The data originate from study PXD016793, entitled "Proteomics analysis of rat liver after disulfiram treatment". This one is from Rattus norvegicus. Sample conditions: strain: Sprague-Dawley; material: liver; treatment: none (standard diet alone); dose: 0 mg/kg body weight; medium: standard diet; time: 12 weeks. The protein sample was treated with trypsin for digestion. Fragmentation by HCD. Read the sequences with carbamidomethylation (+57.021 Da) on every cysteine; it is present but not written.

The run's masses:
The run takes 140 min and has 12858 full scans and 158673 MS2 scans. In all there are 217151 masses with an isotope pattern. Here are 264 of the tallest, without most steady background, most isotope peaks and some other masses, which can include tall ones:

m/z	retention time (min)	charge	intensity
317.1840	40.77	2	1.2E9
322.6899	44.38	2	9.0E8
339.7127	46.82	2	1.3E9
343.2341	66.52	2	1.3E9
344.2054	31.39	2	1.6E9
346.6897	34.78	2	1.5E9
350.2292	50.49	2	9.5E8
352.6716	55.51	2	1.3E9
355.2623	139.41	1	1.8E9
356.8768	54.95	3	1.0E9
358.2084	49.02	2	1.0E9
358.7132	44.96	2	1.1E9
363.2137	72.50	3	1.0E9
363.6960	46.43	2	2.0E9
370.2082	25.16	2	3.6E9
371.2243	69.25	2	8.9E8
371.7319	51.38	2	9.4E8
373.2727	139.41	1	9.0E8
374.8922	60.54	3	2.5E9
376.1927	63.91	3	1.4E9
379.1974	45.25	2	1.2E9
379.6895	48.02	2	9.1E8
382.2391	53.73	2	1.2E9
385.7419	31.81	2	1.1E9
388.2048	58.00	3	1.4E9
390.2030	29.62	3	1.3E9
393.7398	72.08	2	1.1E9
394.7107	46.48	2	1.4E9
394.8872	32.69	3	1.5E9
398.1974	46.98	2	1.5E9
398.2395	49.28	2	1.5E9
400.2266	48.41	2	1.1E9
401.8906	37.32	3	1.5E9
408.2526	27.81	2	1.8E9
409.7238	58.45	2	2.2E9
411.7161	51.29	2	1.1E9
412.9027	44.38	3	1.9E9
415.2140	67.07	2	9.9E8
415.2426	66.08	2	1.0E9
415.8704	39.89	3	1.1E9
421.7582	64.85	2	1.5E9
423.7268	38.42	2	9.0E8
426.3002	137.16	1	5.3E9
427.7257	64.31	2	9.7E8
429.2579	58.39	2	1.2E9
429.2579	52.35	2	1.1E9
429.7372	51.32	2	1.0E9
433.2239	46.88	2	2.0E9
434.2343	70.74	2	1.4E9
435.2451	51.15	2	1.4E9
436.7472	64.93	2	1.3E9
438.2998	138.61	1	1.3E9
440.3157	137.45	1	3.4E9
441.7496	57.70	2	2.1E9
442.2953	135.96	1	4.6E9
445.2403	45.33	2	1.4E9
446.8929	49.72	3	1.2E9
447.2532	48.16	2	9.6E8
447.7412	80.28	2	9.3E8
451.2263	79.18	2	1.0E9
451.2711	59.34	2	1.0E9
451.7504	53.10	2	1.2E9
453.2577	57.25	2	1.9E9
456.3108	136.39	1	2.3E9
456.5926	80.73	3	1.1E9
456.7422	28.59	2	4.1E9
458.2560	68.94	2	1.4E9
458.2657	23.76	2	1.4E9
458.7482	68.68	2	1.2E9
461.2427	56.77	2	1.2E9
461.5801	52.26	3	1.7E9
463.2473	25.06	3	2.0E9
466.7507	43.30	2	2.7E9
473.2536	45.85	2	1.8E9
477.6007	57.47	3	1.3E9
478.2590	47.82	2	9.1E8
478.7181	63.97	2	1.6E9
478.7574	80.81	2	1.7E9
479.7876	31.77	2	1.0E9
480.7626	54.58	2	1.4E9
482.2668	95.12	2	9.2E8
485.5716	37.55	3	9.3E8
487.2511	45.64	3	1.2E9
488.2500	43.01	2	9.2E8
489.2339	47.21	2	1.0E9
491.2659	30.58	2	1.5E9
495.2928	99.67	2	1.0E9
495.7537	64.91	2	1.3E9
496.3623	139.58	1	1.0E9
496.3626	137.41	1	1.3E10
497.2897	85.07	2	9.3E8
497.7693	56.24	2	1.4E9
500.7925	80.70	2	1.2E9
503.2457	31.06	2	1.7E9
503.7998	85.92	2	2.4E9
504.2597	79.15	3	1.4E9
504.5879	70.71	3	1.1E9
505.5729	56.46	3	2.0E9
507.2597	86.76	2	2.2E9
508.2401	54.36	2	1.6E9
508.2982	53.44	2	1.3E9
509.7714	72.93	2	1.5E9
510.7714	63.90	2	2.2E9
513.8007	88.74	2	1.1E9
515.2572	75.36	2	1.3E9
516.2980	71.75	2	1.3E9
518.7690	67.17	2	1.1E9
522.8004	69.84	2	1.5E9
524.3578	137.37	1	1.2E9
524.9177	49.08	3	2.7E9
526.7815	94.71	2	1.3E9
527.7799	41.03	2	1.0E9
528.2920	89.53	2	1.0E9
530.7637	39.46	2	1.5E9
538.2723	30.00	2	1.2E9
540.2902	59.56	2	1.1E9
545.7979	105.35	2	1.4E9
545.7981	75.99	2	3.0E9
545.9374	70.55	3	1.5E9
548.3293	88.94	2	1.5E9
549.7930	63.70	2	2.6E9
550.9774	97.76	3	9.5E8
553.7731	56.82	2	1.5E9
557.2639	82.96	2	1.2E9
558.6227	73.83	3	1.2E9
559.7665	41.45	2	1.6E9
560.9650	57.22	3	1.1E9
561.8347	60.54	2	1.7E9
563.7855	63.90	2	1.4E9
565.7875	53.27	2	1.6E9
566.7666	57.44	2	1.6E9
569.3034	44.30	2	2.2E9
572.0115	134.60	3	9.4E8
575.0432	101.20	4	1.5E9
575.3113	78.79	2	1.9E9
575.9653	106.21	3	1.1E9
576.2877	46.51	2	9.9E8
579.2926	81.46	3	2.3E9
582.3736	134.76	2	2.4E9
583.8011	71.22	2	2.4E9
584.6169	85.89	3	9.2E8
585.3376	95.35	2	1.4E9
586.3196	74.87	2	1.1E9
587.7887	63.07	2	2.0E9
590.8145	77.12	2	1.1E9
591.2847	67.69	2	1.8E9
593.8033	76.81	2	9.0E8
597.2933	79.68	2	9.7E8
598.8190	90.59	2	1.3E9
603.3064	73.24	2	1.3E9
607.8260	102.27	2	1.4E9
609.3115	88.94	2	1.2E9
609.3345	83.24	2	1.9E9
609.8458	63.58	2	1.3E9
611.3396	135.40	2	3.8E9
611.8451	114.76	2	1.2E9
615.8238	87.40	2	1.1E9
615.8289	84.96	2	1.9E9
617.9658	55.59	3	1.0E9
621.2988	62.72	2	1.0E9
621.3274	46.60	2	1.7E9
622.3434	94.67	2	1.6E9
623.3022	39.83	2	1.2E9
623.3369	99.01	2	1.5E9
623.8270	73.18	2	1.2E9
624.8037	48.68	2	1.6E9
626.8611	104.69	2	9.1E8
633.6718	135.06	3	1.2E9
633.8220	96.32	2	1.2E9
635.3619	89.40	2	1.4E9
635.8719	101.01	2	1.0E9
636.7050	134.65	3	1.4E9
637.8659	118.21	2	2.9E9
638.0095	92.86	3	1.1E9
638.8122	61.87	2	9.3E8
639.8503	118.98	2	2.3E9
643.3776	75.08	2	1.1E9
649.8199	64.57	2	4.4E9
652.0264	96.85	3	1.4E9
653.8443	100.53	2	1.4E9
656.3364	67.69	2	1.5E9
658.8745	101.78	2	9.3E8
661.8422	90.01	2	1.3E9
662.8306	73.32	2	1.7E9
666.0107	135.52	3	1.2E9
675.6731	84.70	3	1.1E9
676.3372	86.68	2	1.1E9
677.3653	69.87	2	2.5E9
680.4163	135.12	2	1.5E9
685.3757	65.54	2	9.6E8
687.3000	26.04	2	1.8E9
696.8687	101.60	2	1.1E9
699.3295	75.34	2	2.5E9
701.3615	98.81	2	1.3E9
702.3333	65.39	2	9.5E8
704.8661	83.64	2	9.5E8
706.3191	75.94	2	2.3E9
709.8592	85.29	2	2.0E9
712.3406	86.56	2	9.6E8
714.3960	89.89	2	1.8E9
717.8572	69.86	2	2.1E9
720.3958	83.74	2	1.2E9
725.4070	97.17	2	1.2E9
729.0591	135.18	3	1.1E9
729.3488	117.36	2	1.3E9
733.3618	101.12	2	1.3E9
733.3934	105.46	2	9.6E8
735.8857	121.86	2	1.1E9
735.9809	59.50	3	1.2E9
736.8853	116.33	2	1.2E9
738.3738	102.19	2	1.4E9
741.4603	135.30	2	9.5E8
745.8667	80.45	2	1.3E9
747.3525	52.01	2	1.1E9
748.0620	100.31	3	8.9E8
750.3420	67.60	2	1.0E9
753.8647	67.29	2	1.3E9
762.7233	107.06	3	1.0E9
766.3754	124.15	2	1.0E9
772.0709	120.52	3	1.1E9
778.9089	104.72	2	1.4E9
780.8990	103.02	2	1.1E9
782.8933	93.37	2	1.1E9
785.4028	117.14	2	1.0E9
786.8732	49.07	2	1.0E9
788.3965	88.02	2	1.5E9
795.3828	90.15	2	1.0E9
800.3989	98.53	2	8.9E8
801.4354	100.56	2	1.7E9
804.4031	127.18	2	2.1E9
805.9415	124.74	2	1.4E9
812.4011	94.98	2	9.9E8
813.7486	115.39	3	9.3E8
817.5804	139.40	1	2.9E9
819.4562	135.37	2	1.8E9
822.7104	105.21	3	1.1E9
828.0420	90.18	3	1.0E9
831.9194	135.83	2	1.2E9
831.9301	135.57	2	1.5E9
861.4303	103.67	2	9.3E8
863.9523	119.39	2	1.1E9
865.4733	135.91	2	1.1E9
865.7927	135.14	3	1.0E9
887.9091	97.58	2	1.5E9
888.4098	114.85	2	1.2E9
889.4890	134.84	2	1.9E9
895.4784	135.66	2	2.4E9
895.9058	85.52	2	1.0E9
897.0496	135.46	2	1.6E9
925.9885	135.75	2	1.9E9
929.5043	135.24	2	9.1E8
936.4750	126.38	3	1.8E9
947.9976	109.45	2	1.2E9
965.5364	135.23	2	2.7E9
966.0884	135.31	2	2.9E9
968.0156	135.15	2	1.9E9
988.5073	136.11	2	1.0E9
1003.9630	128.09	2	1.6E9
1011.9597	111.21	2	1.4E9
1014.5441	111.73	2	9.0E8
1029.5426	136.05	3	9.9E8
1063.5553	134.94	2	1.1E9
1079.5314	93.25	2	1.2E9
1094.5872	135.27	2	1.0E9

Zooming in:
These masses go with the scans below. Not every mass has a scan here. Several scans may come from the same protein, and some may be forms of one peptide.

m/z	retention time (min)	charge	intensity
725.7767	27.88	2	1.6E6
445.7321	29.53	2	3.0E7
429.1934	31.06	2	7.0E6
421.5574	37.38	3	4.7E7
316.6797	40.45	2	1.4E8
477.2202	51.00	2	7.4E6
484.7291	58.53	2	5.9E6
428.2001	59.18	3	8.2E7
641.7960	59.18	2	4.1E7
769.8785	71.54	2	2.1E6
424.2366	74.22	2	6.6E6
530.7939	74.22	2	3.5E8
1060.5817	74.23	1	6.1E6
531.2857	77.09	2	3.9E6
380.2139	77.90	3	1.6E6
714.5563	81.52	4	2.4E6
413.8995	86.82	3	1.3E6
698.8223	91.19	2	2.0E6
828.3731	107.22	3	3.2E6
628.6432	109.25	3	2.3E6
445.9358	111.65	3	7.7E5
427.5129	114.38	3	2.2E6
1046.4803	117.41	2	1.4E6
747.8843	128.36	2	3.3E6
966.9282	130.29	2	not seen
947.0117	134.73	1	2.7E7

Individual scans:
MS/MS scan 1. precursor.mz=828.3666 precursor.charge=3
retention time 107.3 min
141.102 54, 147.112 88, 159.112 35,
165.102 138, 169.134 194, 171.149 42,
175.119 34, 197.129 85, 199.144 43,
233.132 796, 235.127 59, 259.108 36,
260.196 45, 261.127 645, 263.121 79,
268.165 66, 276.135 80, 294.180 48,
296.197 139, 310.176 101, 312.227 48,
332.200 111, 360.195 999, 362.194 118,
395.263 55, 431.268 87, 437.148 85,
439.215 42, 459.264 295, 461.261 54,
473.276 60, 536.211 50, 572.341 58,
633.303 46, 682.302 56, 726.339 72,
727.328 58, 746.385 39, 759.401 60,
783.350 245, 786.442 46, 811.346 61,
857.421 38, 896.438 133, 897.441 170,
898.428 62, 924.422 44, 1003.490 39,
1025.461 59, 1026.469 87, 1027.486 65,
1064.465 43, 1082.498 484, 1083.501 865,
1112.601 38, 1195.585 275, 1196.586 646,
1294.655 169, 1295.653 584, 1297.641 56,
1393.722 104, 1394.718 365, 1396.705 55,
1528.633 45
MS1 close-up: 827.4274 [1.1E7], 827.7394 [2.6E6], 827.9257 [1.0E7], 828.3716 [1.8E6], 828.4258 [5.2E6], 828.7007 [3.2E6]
Possible peptides:
#1 FQQDDAHIFCAM[Oxidation]EQIEDEIK	0.90
Source protein: Threonine--tRNA ligase 1, cytoplasmic (Tars1, Q5XHY5)
Peak assignments: 147.112 = y1; 276.135 = b2; 682.302 = y11-H2O²⁺; 633.303 = y5; 260.196 = y2; 1003.490 = y8; 746.385 = y6; 857.421 = y7-NH3; 259.108 = b2-NH3
Probable second peptide in the scan: M[Oxidation]IVVLGEIGGTEEYK, 2+, precursor 827.42. Ions: 261.127 = b2; 310.176 = y2; 360.195 = b3; 439.215 = y3; 459.264 = b4; 572.341 = b5; 783.350 = y7; 896.438 = y8; 1082.498 = y10; 1195.585 = y11; 1294.655 = y12; 1393.722 = y13

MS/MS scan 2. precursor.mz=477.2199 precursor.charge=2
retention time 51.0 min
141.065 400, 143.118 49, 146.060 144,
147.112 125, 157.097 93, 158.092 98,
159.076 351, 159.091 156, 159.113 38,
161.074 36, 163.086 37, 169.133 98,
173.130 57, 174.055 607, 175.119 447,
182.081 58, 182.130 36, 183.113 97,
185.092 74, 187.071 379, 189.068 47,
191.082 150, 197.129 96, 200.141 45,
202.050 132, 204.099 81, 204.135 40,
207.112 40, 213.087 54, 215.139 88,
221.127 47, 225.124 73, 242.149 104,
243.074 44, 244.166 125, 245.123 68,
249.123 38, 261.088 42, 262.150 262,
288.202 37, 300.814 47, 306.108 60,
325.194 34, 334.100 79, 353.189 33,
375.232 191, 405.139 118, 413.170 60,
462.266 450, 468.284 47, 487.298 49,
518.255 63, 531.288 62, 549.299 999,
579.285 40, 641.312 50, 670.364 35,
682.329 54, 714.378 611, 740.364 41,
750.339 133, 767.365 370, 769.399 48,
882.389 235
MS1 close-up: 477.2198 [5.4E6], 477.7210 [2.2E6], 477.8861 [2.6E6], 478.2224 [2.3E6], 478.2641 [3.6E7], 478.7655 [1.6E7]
Possible peptides:
#1 ASDMVSTSR	0.90
Source protein: 26S proteasome non-ATPase regulatory subunit 12 (Psmd12, Q5XIC6)
Peak assignments: 549.299 = y5; 175.119 = y1; 141.065 = b2-H2O; 159.076 = b2; 262.150 = y2; 882.389 = y8; 405.139 = b4; 158.092 = y1-NH3; 245.123 = y2-NH3; 531.288 = y5-H2O

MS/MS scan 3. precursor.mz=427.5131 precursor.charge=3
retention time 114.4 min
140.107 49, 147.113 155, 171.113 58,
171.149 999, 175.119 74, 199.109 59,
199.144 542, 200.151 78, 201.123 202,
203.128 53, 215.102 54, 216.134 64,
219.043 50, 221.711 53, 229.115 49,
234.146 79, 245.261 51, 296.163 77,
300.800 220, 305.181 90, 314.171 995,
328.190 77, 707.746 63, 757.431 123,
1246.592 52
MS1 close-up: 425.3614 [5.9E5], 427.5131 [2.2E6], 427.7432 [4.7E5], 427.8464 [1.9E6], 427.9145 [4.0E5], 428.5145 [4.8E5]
Possible peptides: none found

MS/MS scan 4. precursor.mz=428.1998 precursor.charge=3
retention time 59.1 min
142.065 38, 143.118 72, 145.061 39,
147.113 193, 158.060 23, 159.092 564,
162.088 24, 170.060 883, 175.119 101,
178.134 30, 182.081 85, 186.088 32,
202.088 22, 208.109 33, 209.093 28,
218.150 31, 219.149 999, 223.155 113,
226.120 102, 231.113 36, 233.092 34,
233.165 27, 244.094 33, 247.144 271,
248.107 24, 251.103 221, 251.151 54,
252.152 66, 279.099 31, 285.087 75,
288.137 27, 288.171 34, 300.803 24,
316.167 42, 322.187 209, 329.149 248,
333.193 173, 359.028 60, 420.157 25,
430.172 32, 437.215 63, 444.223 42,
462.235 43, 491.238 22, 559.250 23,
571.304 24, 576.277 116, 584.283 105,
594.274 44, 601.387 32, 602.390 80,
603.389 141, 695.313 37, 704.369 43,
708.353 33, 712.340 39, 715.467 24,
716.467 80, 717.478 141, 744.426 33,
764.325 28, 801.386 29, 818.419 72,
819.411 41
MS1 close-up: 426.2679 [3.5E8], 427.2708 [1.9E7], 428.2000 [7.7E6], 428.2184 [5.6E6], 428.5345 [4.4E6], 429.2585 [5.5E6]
Possible peptides:
#1 WDYNKNEWK	0.99
Source protein: Cytochrome c oxidase subunit 4 isoform 1, mitochondrial (Cox4i1, P10888)
Peak assignments: 159.092 = Imm-W; 147.113 = y1; 333.193 = y2; 576.277 = y4; 818.419 = y6; 704.369 = y5; 462.235 = y3; 316.167 = y2-NH3; 444.223 = y3-H2O; 430.172 = internal-NEW; 801.386 = y6-NH3; 559.250 = y4-NH3; 491.238 = y7²⁺

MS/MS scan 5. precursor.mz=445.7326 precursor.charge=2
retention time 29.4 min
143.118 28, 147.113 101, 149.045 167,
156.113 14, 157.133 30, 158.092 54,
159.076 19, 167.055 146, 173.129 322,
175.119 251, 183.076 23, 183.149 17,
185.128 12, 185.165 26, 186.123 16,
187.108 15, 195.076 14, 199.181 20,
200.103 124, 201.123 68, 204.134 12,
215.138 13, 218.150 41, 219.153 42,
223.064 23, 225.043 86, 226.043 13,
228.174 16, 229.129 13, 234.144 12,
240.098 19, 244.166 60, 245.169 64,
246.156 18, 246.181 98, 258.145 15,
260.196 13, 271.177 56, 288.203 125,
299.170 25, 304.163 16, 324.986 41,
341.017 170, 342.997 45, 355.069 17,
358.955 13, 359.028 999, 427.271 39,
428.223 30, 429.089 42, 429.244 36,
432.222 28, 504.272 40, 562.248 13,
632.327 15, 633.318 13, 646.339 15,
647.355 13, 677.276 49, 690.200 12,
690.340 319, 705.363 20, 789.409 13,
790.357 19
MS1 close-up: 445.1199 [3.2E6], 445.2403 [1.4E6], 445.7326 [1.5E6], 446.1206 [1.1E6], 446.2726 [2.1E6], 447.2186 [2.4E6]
Possible peptides:
#1 TVGETVER	0.99
Source protein: Threonine--tRNA ligase 1, cytoplasmic (Tars1, Q5XHY5)
Peak assignments: 173.129 = a2; 690.340 = y6; 175.119 = y1; 201.123 = b2; 158.092 = y1-NH3; 504.272 = y4; 304.163 = y2; 258.145 = b3; 633.318 = y5; 789.409 = y7

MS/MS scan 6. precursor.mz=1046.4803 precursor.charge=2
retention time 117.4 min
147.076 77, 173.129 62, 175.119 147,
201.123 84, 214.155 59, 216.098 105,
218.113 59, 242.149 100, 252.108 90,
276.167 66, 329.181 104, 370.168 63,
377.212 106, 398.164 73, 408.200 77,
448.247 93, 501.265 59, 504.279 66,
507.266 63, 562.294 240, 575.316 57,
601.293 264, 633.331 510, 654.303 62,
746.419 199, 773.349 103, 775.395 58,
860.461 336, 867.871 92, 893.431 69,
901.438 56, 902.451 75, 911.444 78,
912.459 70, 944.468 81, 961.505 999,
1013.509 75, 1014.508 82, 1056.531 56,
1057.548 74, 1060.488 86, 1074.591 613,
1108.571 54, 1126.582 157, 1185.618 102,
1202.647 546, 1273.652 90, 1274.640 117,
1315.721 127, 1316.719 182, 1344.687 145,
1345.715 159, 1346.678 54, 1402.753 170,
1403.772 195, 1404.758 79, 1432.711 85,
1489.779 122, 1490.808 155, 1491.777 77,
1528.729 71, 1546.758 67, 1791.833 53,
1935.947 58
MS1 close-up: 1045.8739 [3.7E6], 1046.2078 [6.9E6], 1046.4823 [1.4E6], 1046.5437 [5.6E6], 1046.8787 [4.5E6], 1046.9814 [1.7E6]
Possible peptides:
#1 ISQTAPEWTAQAMEAQMAQ	0.60
#2 something else	0.40
Source protein: COP9 signalosome complex subunit 4 (Cops4, Q68FS2), if the peptide is right
Peak assignments: 329.181 = b3; 201.123 = b2; 147.076 = y1; 173.129 = a2; 218.113 = y2; 501.265 = b5

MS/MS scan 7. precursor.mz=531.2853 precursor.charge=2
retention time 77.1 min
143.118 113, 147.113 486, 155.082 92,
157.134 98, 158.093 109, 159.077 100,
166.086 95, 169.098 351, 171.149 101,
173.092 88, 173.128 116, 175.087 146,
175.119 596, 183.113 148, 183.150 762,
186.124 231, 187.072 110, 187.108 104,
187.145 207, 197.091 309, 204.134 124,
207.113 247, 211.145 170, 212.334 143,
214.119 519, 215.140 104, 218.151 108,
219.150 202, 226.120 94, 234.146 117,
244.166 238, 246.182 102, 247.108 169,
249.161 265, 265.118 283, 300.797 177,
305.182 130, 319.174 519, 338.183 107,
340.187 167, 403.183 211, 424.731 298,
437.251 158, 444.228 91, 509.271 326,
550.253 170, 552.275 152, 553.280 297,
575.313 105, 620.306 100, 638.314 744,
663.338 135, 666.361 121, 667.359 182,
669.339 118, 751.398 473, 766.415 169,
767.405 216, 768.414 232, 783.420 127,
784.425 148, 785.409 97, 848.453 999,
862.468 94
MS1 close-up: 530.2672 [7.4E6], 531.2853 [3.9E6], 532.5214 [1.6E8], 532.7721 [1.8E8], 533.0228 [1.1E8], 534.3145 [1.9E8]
Possible peptides:
#1 VNPIQ[Deamidated]GFSAK	0.99
Source protein: Cytochrome c oxidase subunit 4 isoform 1, mitochondrial (Cox4i1, P10888)
Peak assignments: 848.453 = y8; 638.314 = y6; 214.119 = b2; 147.113 = y1; 751.398 = y7; 509.271 = y5; 197.091 = b2-NH3; 424.731 = y8²⁺; 186.124 = a2; 340.187 = internal-PIQ[Deamidated]; 305.182 = y3; 218.151 = y2; 620.306 = y6-H2O

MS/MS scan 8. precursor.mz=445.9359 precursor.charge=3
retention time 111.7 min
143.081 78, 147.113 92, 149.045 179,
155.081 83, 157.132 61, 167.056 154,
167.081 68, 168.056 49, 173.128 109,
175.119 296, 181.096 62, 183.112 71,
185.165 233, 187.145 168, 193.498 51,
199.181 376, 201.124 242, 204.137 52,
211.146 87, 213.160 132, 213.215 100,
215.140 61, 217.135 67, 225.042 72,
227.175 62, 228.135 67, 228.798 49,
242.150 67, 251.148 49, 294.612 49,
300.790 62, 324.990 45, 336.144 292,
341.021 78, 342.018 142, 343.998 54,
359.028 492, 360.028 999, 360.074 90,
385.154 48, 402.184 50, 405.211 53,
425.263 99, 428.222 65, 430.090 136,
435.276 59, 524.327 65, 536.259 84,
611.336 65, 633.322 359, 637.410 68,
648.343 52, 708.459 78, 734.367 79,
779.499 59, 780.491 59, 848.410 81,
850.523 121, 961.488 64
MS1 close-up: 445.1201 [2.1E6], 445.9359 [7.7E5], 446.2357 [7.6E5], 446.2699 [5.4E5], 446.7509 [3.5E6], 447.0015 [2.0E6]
Possible peptides:
#1 LIQMAAALVHIR	0.99
Source protein: 2',5'-phosphodiesterase 12 (Pde12, Q6AXQ5)
Peak assignments: 199.181 = a2; 175.119 = y1; 850.523 = y8; 425.263 = y3; 708.459 = y6; 637.410 = y5; 524.327 = y4; 227.175 = b2; 779.499 = y7

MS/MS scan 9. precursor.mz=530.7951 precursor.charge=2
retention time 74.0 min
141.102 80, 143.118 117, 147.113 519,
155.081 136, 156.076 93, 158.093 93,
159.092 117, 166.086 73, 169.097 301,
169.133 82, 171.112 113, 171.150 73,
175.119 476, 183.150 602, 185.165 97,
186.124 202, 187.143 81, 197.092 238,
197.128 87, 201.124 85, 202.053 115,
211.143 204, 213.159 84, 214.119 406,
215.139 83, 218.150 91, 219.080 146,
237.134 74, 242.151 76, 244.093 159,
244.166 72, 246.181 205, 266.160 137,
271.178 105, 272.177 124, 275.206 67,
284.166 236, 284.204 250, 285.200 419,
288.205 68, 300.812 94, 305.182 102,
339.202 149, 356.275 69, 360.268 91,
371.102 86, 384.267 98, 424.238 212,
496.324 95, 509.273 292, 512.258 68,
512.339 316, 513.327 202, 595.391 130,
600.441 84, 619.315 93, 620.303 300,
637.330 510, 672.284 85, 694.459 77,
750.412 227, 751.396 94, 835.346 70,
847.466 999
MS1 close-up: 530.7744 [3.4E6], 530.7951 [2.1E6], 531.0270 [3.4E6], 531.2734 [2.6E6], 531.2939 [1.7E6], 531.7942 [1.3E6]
Compared with scan 7, the neutral mass is about 0.98 Da lighter. Recurring here: scan 7's b2, y1, y2, y3 and y5. Moved by the same mass, divided by the ion's charge: that scan's y6 to 637.330, y7 to 750.412, y8 to 847.466, y8²⁺ to 424.238.
Possible peptides:
#1 VNPIQGFSAK	0.99
Source protein: Cytochrome c oxidase subunit 4 isoform 1, mitochondrial (Cox4i1, P10888)
Peak assignments: 847.466 = y8; 147.113 = y1; 637.330 = y6; 214.119 = b2; 620.303 = y6-NH3; 509.273 = y5; 197.092 = b2-NH3; 750.412 = y7; 424.238 = y8²⁺; 186.124 = a2; 339.202 = internal-PIQ; 305.182 = y3; 619.315 = y6-H2O; 218.150 = y2; 201.124 = y2-NH3

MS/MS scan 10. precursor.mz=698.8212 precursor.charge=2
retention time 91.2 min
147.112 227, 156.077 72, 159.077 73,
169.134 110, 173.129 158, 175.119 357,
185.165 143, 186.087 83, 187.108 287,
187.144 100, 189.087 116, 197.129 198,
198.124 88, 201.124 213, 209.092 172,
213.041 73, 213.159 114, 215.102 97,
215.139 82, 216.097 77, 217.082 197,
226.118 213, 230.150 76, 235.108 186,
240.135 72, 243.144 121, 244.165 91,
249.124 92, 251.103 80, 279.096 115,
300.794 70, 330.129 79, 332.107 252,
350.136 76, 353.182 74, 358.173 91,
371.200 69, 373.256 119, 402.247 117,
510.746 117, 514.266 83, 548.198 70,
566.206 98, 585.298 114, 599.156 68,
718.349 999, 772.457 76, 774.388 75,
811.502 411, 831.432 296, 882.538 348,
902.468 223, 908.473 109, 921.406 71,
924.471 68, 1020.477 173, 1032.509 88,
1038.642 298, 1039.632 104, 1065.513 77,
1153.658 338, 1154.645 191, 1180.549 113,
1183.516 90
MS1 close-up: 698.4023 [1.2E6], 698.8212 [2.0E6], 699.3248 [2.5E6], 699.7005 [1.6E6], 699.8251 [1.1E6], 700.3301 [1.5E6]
Possible peptides:
#1 SEDYALPSYVD[Dehydrated]R	0.85
#2 something else	0.15
Source protein: Cytochrome c oxidase subunit 4 isoform 1, mitochondrial (Cox4i1, P10888)
Peak assignments: 718.349 = y6; 175.119 = y1; 831.432 = y7; 332.107 = b3; 902.468 = y8; 217.082 = b2; 189.087 = a2; 1180.549 = y10; 566.206 = b5; 548.198 = b5-H2O; 371.200 = y3

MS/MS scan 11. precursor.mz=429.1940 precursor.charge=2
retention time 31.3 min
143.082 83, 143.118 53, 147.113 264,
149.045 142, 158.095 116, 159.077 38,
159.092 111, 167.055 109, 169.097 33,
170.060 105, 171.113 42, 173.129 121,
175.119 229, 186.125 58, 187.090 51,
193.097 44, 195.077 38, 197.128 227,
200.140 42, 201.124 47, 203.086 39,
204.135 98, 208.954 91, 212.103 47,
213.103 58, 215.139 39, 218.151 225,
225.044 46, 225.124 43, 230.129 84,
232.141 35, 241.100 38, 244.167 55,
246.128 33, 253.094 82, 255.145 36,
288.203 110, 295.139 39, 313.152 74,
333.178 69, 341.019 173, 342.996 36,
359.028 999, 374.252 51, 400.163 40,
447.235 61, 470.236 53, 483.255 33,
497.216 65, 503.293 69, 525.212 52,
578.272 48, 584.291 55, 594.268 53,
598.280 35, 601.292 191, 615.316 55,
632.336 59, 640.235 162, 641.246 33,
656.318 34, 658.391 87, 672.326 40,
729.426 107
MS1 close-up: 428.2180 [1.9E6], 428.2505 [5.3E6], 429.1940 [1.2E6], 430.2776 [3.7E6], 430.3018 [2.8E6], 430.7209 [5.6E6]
Possible peptides:
#1 [Gln->pyro-Glu]-QEFHDAK	0.90
Source protein: Threonine--tRNA ligase 1, cytoplasmic (Tars1, Q5XHY5)
Peak assignments: 147.113 = y1; 218.151 = y2; 640.235 = b5; 333.178 = y3; 497.216 = a4; 470.236 = y4; 525.212 = b4; 201.124 = y2-NH3; 200.140 = y2-H2O

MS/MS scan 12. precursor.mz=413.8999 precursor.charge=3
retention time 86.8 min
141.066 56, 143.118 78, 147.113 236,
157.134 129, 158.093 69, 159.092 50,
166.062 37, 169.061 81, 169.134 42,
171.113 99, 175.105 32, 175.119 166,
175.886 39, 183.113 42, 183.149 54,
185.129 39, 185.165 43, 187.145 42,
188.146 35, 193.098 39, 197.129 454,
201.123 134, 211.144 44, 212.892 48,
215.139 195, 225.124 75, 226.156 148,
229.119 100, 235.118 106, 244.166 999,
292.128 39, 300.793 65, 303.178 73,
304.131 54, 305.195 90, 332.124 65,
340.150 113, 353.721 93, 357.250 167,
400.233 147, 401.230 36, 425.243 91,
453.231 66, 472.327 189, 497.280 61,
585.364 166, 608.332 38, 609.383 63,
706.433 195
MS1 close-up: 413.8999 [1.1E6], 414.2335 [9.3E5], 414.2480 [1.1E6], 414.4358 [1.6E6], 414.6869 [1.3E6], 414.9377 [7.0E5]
Possible peptides: none found

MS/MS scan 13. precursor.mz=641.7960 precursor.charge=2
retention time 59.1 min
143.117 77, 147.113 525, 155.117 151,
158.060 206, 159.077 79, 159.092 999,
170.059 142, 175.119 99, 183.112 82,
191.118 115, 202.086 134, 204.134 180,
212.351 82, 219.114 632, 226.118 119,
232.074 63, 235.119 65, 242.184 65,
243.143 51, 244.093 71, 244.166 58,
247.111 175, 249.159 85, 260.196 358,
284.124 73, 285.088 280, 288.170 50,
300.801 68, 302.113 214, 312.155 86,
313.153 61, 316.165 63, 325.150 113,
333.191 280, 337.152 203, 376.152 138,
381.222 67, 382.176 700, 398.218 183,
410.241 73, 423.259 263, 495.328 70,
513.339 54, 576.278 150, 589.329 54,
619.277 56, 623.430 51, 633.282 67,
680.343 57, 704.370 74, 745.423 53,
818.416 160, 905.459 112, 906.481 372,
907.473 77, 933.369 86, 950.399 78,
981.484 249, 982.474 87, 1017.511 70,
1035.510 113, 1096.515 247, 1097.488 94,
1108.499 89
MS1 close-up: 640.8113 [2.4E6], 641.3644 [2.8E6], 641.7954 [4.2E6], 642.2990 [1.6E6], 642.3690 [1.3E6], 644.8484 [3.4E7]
The same neutral mass as scan 4, at another charge and at about the same time. Recurring here: that scan's y1, y2, y4, y5 and y6.
Possible peptides:
#1 WDYNKNEWK	0.99
Source protein: Cytochrome c oxidase subunit 4 isoform 1, mitochondrial (Cox4i1, P10888)
Peak assignments: 159.092 = Imm-W; 147.113 = y1; 333.191 = y2; 981.484 = y7; 1096.515 = y8; 302.113 = b2; 818.416 = y6; 576.278 = y4; 933.369 = b7-NH3; 950.399 = b7; 704.370 = y5; 633.282 = prec-NH3²⁺; 316.165 = y2-NH3

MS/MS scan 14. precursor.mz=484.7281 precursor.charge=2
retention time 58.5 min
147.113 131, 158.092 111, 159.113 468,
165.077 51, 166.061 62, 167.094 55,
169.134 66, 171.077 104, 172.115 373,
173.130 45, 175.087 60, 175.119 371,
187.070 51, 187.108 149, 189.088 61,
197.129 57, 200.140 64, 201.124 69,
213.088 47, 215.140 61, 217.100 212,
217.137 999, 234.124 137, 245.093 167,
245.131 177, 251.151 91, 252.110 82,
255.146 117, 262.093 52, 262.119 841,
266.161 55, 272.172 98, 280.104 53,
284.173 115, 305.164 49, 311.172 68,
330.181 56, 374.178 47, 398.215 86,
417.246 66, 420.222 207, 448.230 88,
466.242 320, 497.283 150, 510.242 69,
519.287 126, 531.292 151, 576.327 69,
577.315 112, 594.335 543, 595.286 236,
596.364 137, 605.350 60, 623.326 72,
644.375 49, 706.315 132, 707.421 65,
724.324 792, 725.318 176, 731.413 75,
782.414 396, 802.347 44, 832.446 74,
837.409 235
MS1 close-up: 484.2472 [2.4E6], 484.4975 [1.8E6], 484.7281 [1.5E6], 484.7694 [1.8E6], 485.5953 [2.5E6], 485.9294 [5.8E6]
Possible peptides:
#1 MLEEGSFR	0.99
Source protein: Derlin (rCG_34415, A6HGB8)
Peak assignments: 217.137 = a2; 724.324 = y6; 175.119 = y1; 466.242 = y4; 595.286 = y5; 837.409 = y7; 245.131 = b2; 706.315 = y6-H2O; 158.092 = y1-NH3; 448.230 = y4-H2O; 305.164 = y2-NH3; 374.178 = b3
Probable second peptide in the scan: FNIPVNHK, 2+, precursor 484.77. Ions: 147.113 = y1; 262.119 = b2; 284.173 = y2; 398.215 = y3; 497.283 = y4; 594.335 = y5; 707.421 = y6

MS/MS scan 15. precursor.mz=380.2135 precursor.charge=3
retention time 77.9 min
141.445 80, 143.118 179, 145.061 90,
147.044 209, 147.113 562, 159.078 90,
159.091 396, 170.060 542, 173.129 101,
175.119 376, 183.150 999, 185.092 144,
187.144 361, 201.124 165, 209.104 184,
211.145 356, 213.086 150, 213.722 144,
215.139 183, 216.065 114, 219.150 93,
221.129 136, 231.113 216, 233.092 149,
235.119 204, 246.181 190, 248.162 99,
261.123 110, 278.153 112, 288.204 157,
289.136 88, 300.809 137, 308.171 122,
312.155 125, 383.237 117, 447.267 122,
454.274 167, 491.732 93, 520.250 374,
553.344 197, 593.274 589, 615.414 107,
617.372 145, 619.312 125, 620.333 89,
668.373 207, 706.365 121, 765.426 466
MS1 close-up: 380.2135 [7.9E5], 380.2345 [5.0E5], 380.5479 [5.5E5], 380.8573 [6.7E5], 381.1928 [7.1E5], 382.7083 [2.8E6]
Possible peptides:
#1 YPLPDVAHVK	0.99
Source protein: Cytochrome c oxidase subunit 4 isoform 1, mitochondrial (Cox4i1, P10888)
Peak assignments: 147.113 = y1; 765.426 = y7; 668.373 = y6; 553.344 = y5; 246.181 = y2; 454.274 = y4; 383.237 = y3; 261.123 = b2

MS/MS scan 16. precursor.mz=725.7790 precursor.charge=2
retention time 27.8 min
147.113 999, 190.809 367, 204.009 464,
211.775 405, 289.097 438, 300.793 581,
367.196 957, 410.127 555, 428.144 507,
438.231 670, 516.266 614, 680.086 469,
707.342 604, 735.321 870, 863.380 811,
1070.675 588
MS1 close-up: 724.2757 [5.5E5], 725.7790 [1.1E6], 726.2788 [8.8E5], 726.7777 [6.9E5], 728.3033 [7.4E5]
Possible peptides:
#1 [Gln->pyro-Glu]-QGDGSCQCHAGYK	0.99
Source protein: Protein disulfide isomerase Creld2 (Creld2, Q4G063)
Peak assignments: 147.113 = y1; 367.196 = y3; 735.321 = y6; 863.380 = y7; 438.231 = y4; 410.127 = b5-H2O; 428.144 = b5; 289.097 = internal-CQ

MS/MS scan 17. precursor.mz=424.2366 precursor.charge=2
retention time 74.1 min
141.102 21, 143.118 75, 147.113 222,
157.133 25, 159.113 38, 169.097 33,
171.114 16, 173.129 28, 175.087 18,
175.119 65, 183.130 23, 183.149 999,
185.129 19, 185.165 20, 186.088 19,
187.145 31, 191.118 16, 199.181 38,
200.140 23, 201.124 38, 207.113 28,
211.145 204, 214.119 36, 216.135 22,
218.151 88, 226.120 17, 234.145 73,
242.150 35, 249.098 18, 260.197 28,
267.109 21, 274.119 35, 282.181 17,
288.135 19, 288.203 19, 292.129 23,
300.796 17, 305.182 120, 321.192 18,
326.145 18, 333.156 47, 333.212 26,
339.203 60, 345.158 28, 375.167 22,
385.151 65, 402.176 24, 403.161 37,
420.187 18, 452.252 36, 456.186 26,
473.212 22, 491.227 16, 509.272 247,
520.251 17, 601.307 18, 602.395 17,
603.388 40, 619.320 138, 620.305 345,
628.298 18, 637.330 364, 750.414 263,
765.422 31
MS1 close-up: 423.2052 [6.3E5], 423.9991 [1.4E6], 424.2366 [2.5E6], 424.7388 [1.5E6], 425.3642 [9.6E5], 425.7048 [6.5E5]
Against scan 9, this peptide measures about 213.12 Da lighter. The two peak together, so the shorter may have broken off the longer in the ion source. Recurring here: scan 9's y1, y2, y3, y5, y6 and y7.
Possible peptides:
#1 PIQGFSAK	0.99
Source protein: Cytochrome c oxidase subunit 4 isoform 1, mitochondrial (Cox4i1, P10888)
Peak assignments: 183.149 = a2; 637.330 = y6; 620.305 = y6-NH3; 750.414 = y7; 509.272 = y5; 147.113 = y1; 211.145 = b2; 619.320 = y6-H2O; 305.182 = y3; 218.151 = y2; 339.203 = b3; 333.156 = internal-QGF; 201.124 = y2-NH3; 452.252 = y4; 242.150 = internal-IQ; 274.119 = internal-GFS-H2O; 292.129 = internal-GFS; 200.140 = y2-H2O; 186.088 = internal-QG; 420.187 = internal-QGFS; 321.192 = b3-H2O

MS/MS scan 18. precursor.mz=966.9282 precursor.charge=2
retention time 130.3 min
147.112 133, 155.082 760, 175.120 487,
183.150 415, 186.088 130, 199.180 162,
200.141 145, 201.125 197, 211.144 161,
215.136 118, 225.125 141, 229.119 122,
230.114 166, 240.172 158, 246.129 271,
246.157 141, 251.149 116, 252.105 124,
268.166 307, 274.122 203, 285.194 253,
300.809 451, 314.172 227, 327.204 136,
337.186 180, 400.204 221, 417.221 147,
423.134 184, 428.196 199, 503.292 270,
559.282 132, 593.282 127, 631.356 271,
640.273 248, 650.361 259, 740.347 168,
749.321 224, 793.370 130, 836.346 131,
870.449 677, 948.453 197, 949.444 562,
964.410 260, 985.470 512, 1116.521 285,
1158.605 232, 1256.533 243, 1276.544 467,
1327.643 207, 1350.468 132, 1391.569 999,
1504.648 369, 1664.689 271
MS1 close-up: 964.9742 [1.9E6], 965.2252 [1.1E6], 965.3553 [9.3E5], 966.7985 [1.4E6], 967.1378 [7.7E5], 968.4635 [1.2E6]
Possible peptides:
#1 GPLCIDCMDGYFSLQR selected as M+1	0.99
Source protein: Protein disulfide isomerase Creld2 (Creld2, Q4G063)
Peak assignments: 1391.569 = y11; 155.082 = b2; 870.449 = y7; 985.470 = y8; 175.120 = y1; 1276.544 = y10; 183.150 = internal-PL-CO; 1504.648 = y12; 268.166 = b3; 1116.521 = y9; 246.129 = internal-LC-CO; 1664.689 = y13; 503.292 = y4; 650.361 = y5; 400.204 = a4; 274.122 = internal-LC; 428.196 = b4; 201.125 = internal-SL; 211.144 = internal-PL; 240.172 = a3; 229.119 = internal-ID

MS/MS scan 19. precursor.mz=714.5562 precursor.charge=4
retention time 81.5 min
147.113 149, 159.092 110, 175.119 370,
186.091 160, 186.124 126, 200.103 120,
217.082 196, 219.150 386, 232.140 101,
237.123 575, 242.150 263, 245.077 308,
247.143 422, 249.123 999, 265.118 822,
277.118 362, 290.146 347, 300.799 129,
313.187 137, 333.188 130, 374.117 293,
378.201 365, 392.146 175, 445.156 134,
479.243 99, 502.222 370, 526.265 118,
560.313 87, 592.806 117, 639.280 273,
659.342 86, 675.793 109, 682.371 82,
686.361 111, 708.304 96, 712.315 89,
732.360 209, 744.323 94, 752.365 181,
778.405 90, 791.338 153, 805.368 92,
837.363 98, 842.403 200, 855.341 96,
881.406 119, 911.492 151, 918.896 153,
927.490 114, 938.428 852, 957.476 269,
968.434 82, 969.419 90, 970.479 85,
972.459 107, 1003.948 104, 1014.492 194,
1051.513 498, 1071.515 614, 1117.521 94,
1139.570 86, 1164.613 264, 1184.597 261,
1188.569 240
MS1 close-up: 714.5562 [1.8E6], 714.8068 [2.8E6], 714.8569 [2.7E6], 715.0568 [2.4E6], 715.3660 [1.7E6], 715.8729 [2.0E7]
Possible peptides:
#1 FEDEEAQAVYWHSSAHIM[Oxidation]GEAM[Oxidation]ER	0.99
Source protein: Threonine--tRNA ligase 1, cytoplasmic (Tars1, Q5XHY5)
Peak assignments: 249.123 = a2; 175.119 = y1; 277.118 = b2; 374.117 = internal-EDE; 392.146 = b3; 918.896 = y15²⁺; 791.338 = y7-CH4SO; 445.156 = internal-DEEA; 159.092 = Imm-W; 675.793 = y12²⁺; 1003.948 = y17²⁺; 837.363 = y14²⁺; 708.304 = y6; 855.341 = y7; 744.323 = y13²⁺; 805.368 = y14-CH4SO²⁺; 712.315 = y18³⁺
Probable second peptide in the scan: TYIIGELHPDDR, 2+, precursor 714.86. Ions: 265.118 = b2; 290.146 = y2; 378.201 = b3; 502.222 = y4; 752.365 = y6; 927.490 = b8; 938.428 = y8; 1051.513 = y9; 1139.570 = b10

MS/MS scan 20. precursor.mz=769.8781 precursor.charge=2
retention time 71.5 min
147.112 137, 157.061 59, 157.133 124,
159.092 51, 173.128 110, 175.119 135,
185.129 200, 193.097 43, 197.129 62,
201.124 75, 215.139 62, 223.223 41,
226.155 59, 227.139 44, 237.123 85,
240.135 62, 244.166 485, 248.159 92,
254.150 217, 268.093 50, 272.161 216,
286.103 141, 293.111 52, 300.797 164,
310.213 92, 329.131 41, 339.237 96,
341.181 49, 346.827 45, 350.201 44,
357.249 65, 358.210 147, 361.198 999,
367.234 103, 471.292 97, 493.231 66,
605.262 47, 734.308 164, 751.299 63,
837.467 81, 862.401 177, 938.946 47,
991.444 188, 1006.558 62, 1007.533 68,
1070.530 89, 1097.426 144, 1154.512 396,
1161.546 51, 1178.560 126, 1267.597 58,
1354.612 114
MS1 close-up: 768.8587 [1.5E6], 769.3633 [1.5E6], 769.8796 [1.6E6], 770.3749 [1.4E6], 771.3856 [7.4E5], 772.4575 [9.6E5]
Possible peptides:
#1 LASIYEKEEDWR	0.99
Source protein: COP9 signalosome complex subunit 4 (Cops4, Q68FS2)
Peak assignments: 361.198 = y2; 244.166 = a3; 1154.512 = y8; 254.150 = b3-H2O; 272.161 = b3; 185.129 = b2; 991.444 = y7; 862.401 = y6; 734.308 = y5; 175.119 = y1; 1178.560 = b10; 157.133 = a2; 1354.612 = y10; 173.128 = internal-SI-CO; 367.234 = b4-H2O; 201.124 = internal-SI; 493.231 = internal-SIYE; 1267.597 = y9; 293.111 = internal-YE; 159.092 = Imm-W; 1161.546 = b10-NH3; 605.262 = y4

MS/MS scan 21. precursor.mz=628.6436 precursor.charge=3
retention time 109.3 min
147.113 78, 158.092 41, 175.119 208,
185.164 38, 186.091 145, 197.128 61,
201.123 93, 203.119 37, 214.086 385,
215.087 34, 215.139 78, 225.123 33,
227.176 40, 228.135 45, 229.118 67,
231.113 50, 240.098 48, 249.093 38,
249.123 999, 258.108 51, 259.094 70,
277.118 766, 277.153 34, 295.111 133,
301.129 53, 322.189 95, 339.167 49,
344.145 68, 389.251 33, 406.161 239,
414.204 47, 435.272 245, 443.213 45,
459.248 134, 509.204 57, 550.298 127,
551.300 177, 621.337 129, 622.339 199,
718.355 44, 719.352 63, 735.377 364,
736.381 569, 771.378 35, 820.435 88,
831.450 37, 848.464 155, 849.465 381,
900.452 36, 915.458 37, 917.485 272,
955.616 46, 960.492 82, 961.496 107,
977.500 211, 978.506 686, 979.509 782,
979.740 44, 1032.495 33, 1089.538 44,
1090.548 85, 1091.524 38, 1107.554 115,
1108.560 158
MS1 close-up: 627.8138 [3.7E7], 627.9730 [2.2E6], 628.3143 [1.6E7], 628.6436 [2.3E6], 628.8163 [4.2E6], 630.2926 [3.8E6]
Possible peptides:
#1 FM[Oxidation]VDIDLDPGCTLNKK selected as M+2	0.80
#2 something else	0.20
Source protein: Threonine--tRNA ligase 1, cytoplasmic (Tars1, Q5XHY5), if the peptide is right
Peak assignments: 917.485 = y8; 459.248 = y8²⁺; 295.111 = b2; 820.435 = y7; 147.113 = y1; 509.204 = b4; 231.113 = b2-CH4SO; 900.452 = y8-NH3; 389.251 = y3

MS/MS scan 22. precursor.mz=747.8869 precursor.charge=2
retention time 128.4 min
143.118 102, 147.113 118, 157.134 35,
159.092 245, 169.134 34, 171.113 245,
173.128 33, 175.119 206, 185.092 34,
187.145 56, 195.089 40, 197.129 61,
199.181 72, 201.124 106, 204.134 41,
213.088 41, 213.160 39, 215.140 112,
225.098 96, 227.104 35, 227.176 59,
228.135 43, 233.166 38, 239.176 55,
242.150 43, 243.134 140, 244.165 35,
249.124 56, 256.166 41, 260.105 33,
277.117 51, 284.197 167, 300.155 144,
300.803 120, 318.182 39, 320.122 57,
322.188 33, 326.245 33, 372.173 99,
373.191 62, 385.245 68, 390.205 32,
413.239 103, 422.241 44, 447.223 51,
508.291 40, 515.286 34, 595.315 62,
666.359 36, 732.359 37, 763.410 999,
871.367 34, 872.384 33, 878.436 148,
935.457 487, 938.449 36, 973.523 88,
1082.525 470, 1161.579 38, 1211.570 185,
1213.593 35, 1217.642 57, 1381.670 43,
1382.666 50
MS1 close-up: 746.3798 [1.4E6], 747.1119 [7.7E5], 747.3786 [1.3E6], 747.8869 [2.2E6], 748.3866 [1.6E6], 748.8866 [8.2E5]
Possible peptides:
#1 LGLEFGDPASSVFR	0.99
Source protein: 2',5'-phosphodiesterase 12 (Pde12, Q6AXQ5)
Peak assignments: 763.410 = y7; 935.457 = y9; 1082.525 = y10; 171.113 = b2; 175.119 = y1; 1211.570 = y11; 284.197 = b3; 878.436 = y8; 300.155 = internal-GLE; 243.134 = internal-LE; 215.140 = internal-LE-CO; 413.239 = b4; 143.118 = a2; 385.245 = a4; 595.315 = y5; 320.122 = internal-FGD; 249.124 = internal-EF-CO; 447.223 = internal-GLEF; 277.117 = internal-EF; 1382.666 = y13 isotope; 1381.670 = y13; 213.088 = internal-DP; 508.291 = y4; 732.359 = b7; 666.359 = y6; 185.092 = internal-DP-CO; 322.188 = y2; 390.205 = internal-LEF

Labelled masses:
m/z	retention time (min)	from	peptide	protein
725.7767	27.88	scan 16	[Gln->pyro-Glu]-QGDGSCQCHAGYK	Creld2
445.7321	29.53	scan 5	TVGETVER	Tars1
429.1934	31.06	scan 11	[Gln->pyro-Glu]-QEFHDAK	Tars1
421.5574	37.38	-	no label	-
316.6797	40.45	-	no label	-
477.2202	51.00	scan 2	ASDMVSTSR	Psmd12
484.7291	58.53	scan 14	MLEEGSFR	Derlin (A6HGB8)
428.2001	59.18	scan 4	WDYNKNEWK	Cox4i1
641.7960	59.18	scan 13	WDYNKNEWK	Cox4i1
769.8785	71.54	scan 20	LASIYEKEEDWR	Cops4
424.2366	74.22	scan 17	PIQGFSAK	Cox4i1
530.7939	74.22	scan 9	VNPIQGFSAK	Cox4i1
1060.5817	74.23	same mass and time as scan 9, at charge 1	VNPIQGFSAK	Cox4i1
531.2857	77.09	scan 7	VNPIQ[Deamidated]GFSAK	Cox4i1
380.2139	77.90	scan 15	YPLPDVAHVK	Cox4i1
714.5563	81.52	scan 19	FEDEEAQAVYWHSSAHIM[Oxidation]GEAM[Oxidation]ER	Tars1
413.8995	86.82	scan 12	no label	-
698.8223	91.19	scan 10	SEDYALPSYVD[Dehydrated]R	Cox4i1
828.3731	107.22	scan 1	FQQDDAHIFCAM[Oxidation]EQIEDEIK	Tars1
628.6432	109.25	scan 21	FM[Oxidation]VDIDLDPGCTLNKK selected as M+2 (uncertain)	Tars1, if the peptide is right
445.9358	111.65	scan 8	LIQMAAALVHIR	Pde12
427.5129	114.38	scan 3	no label	-
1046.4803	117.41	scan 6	ISQTAPEWTAQAMEAQMAQ (uncertain)	Cops4, if the peptide is right
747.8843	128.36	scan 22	LGLEFGDPASSVFR	Pde12
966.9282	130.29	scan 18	GPLCIDCMDGYFSLQR selected as M+1	Creld2
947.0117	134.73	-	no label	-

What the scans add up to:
- Scans 1, 5, 11 and 19: 4 peptides of Threonine--tRNA ligase 1, cytoplasmic (Tars1, Q5XHY5). These scans cover residues 116-139, 430-449, 611-617 and 672-679 of its 695 residues. Scan 21 may belong here too.
- Scans 4, 7, 9, 10, 13, 15 and 17: 5 peptides of Cytochrome c oxidase subunit 4 isoform 1, mitochondrial (Cox4i1, P10888). These scans cover residues 30-41, 44-53 and 150-168 of its 169 residues.
- Scans 8 and 22: 2 peptides of 2',5'-phosphodiesterase 12 (Pde12, Q6AXQ5). These scans cover residues 182-195 and 467-478 of its 608 residues.
- Scans 16 and 18: 2 peptides of Protein disulfide isomerase Creld2 (Creld2, Q4G063). These scans cover residues 158-186 of its 349 residues.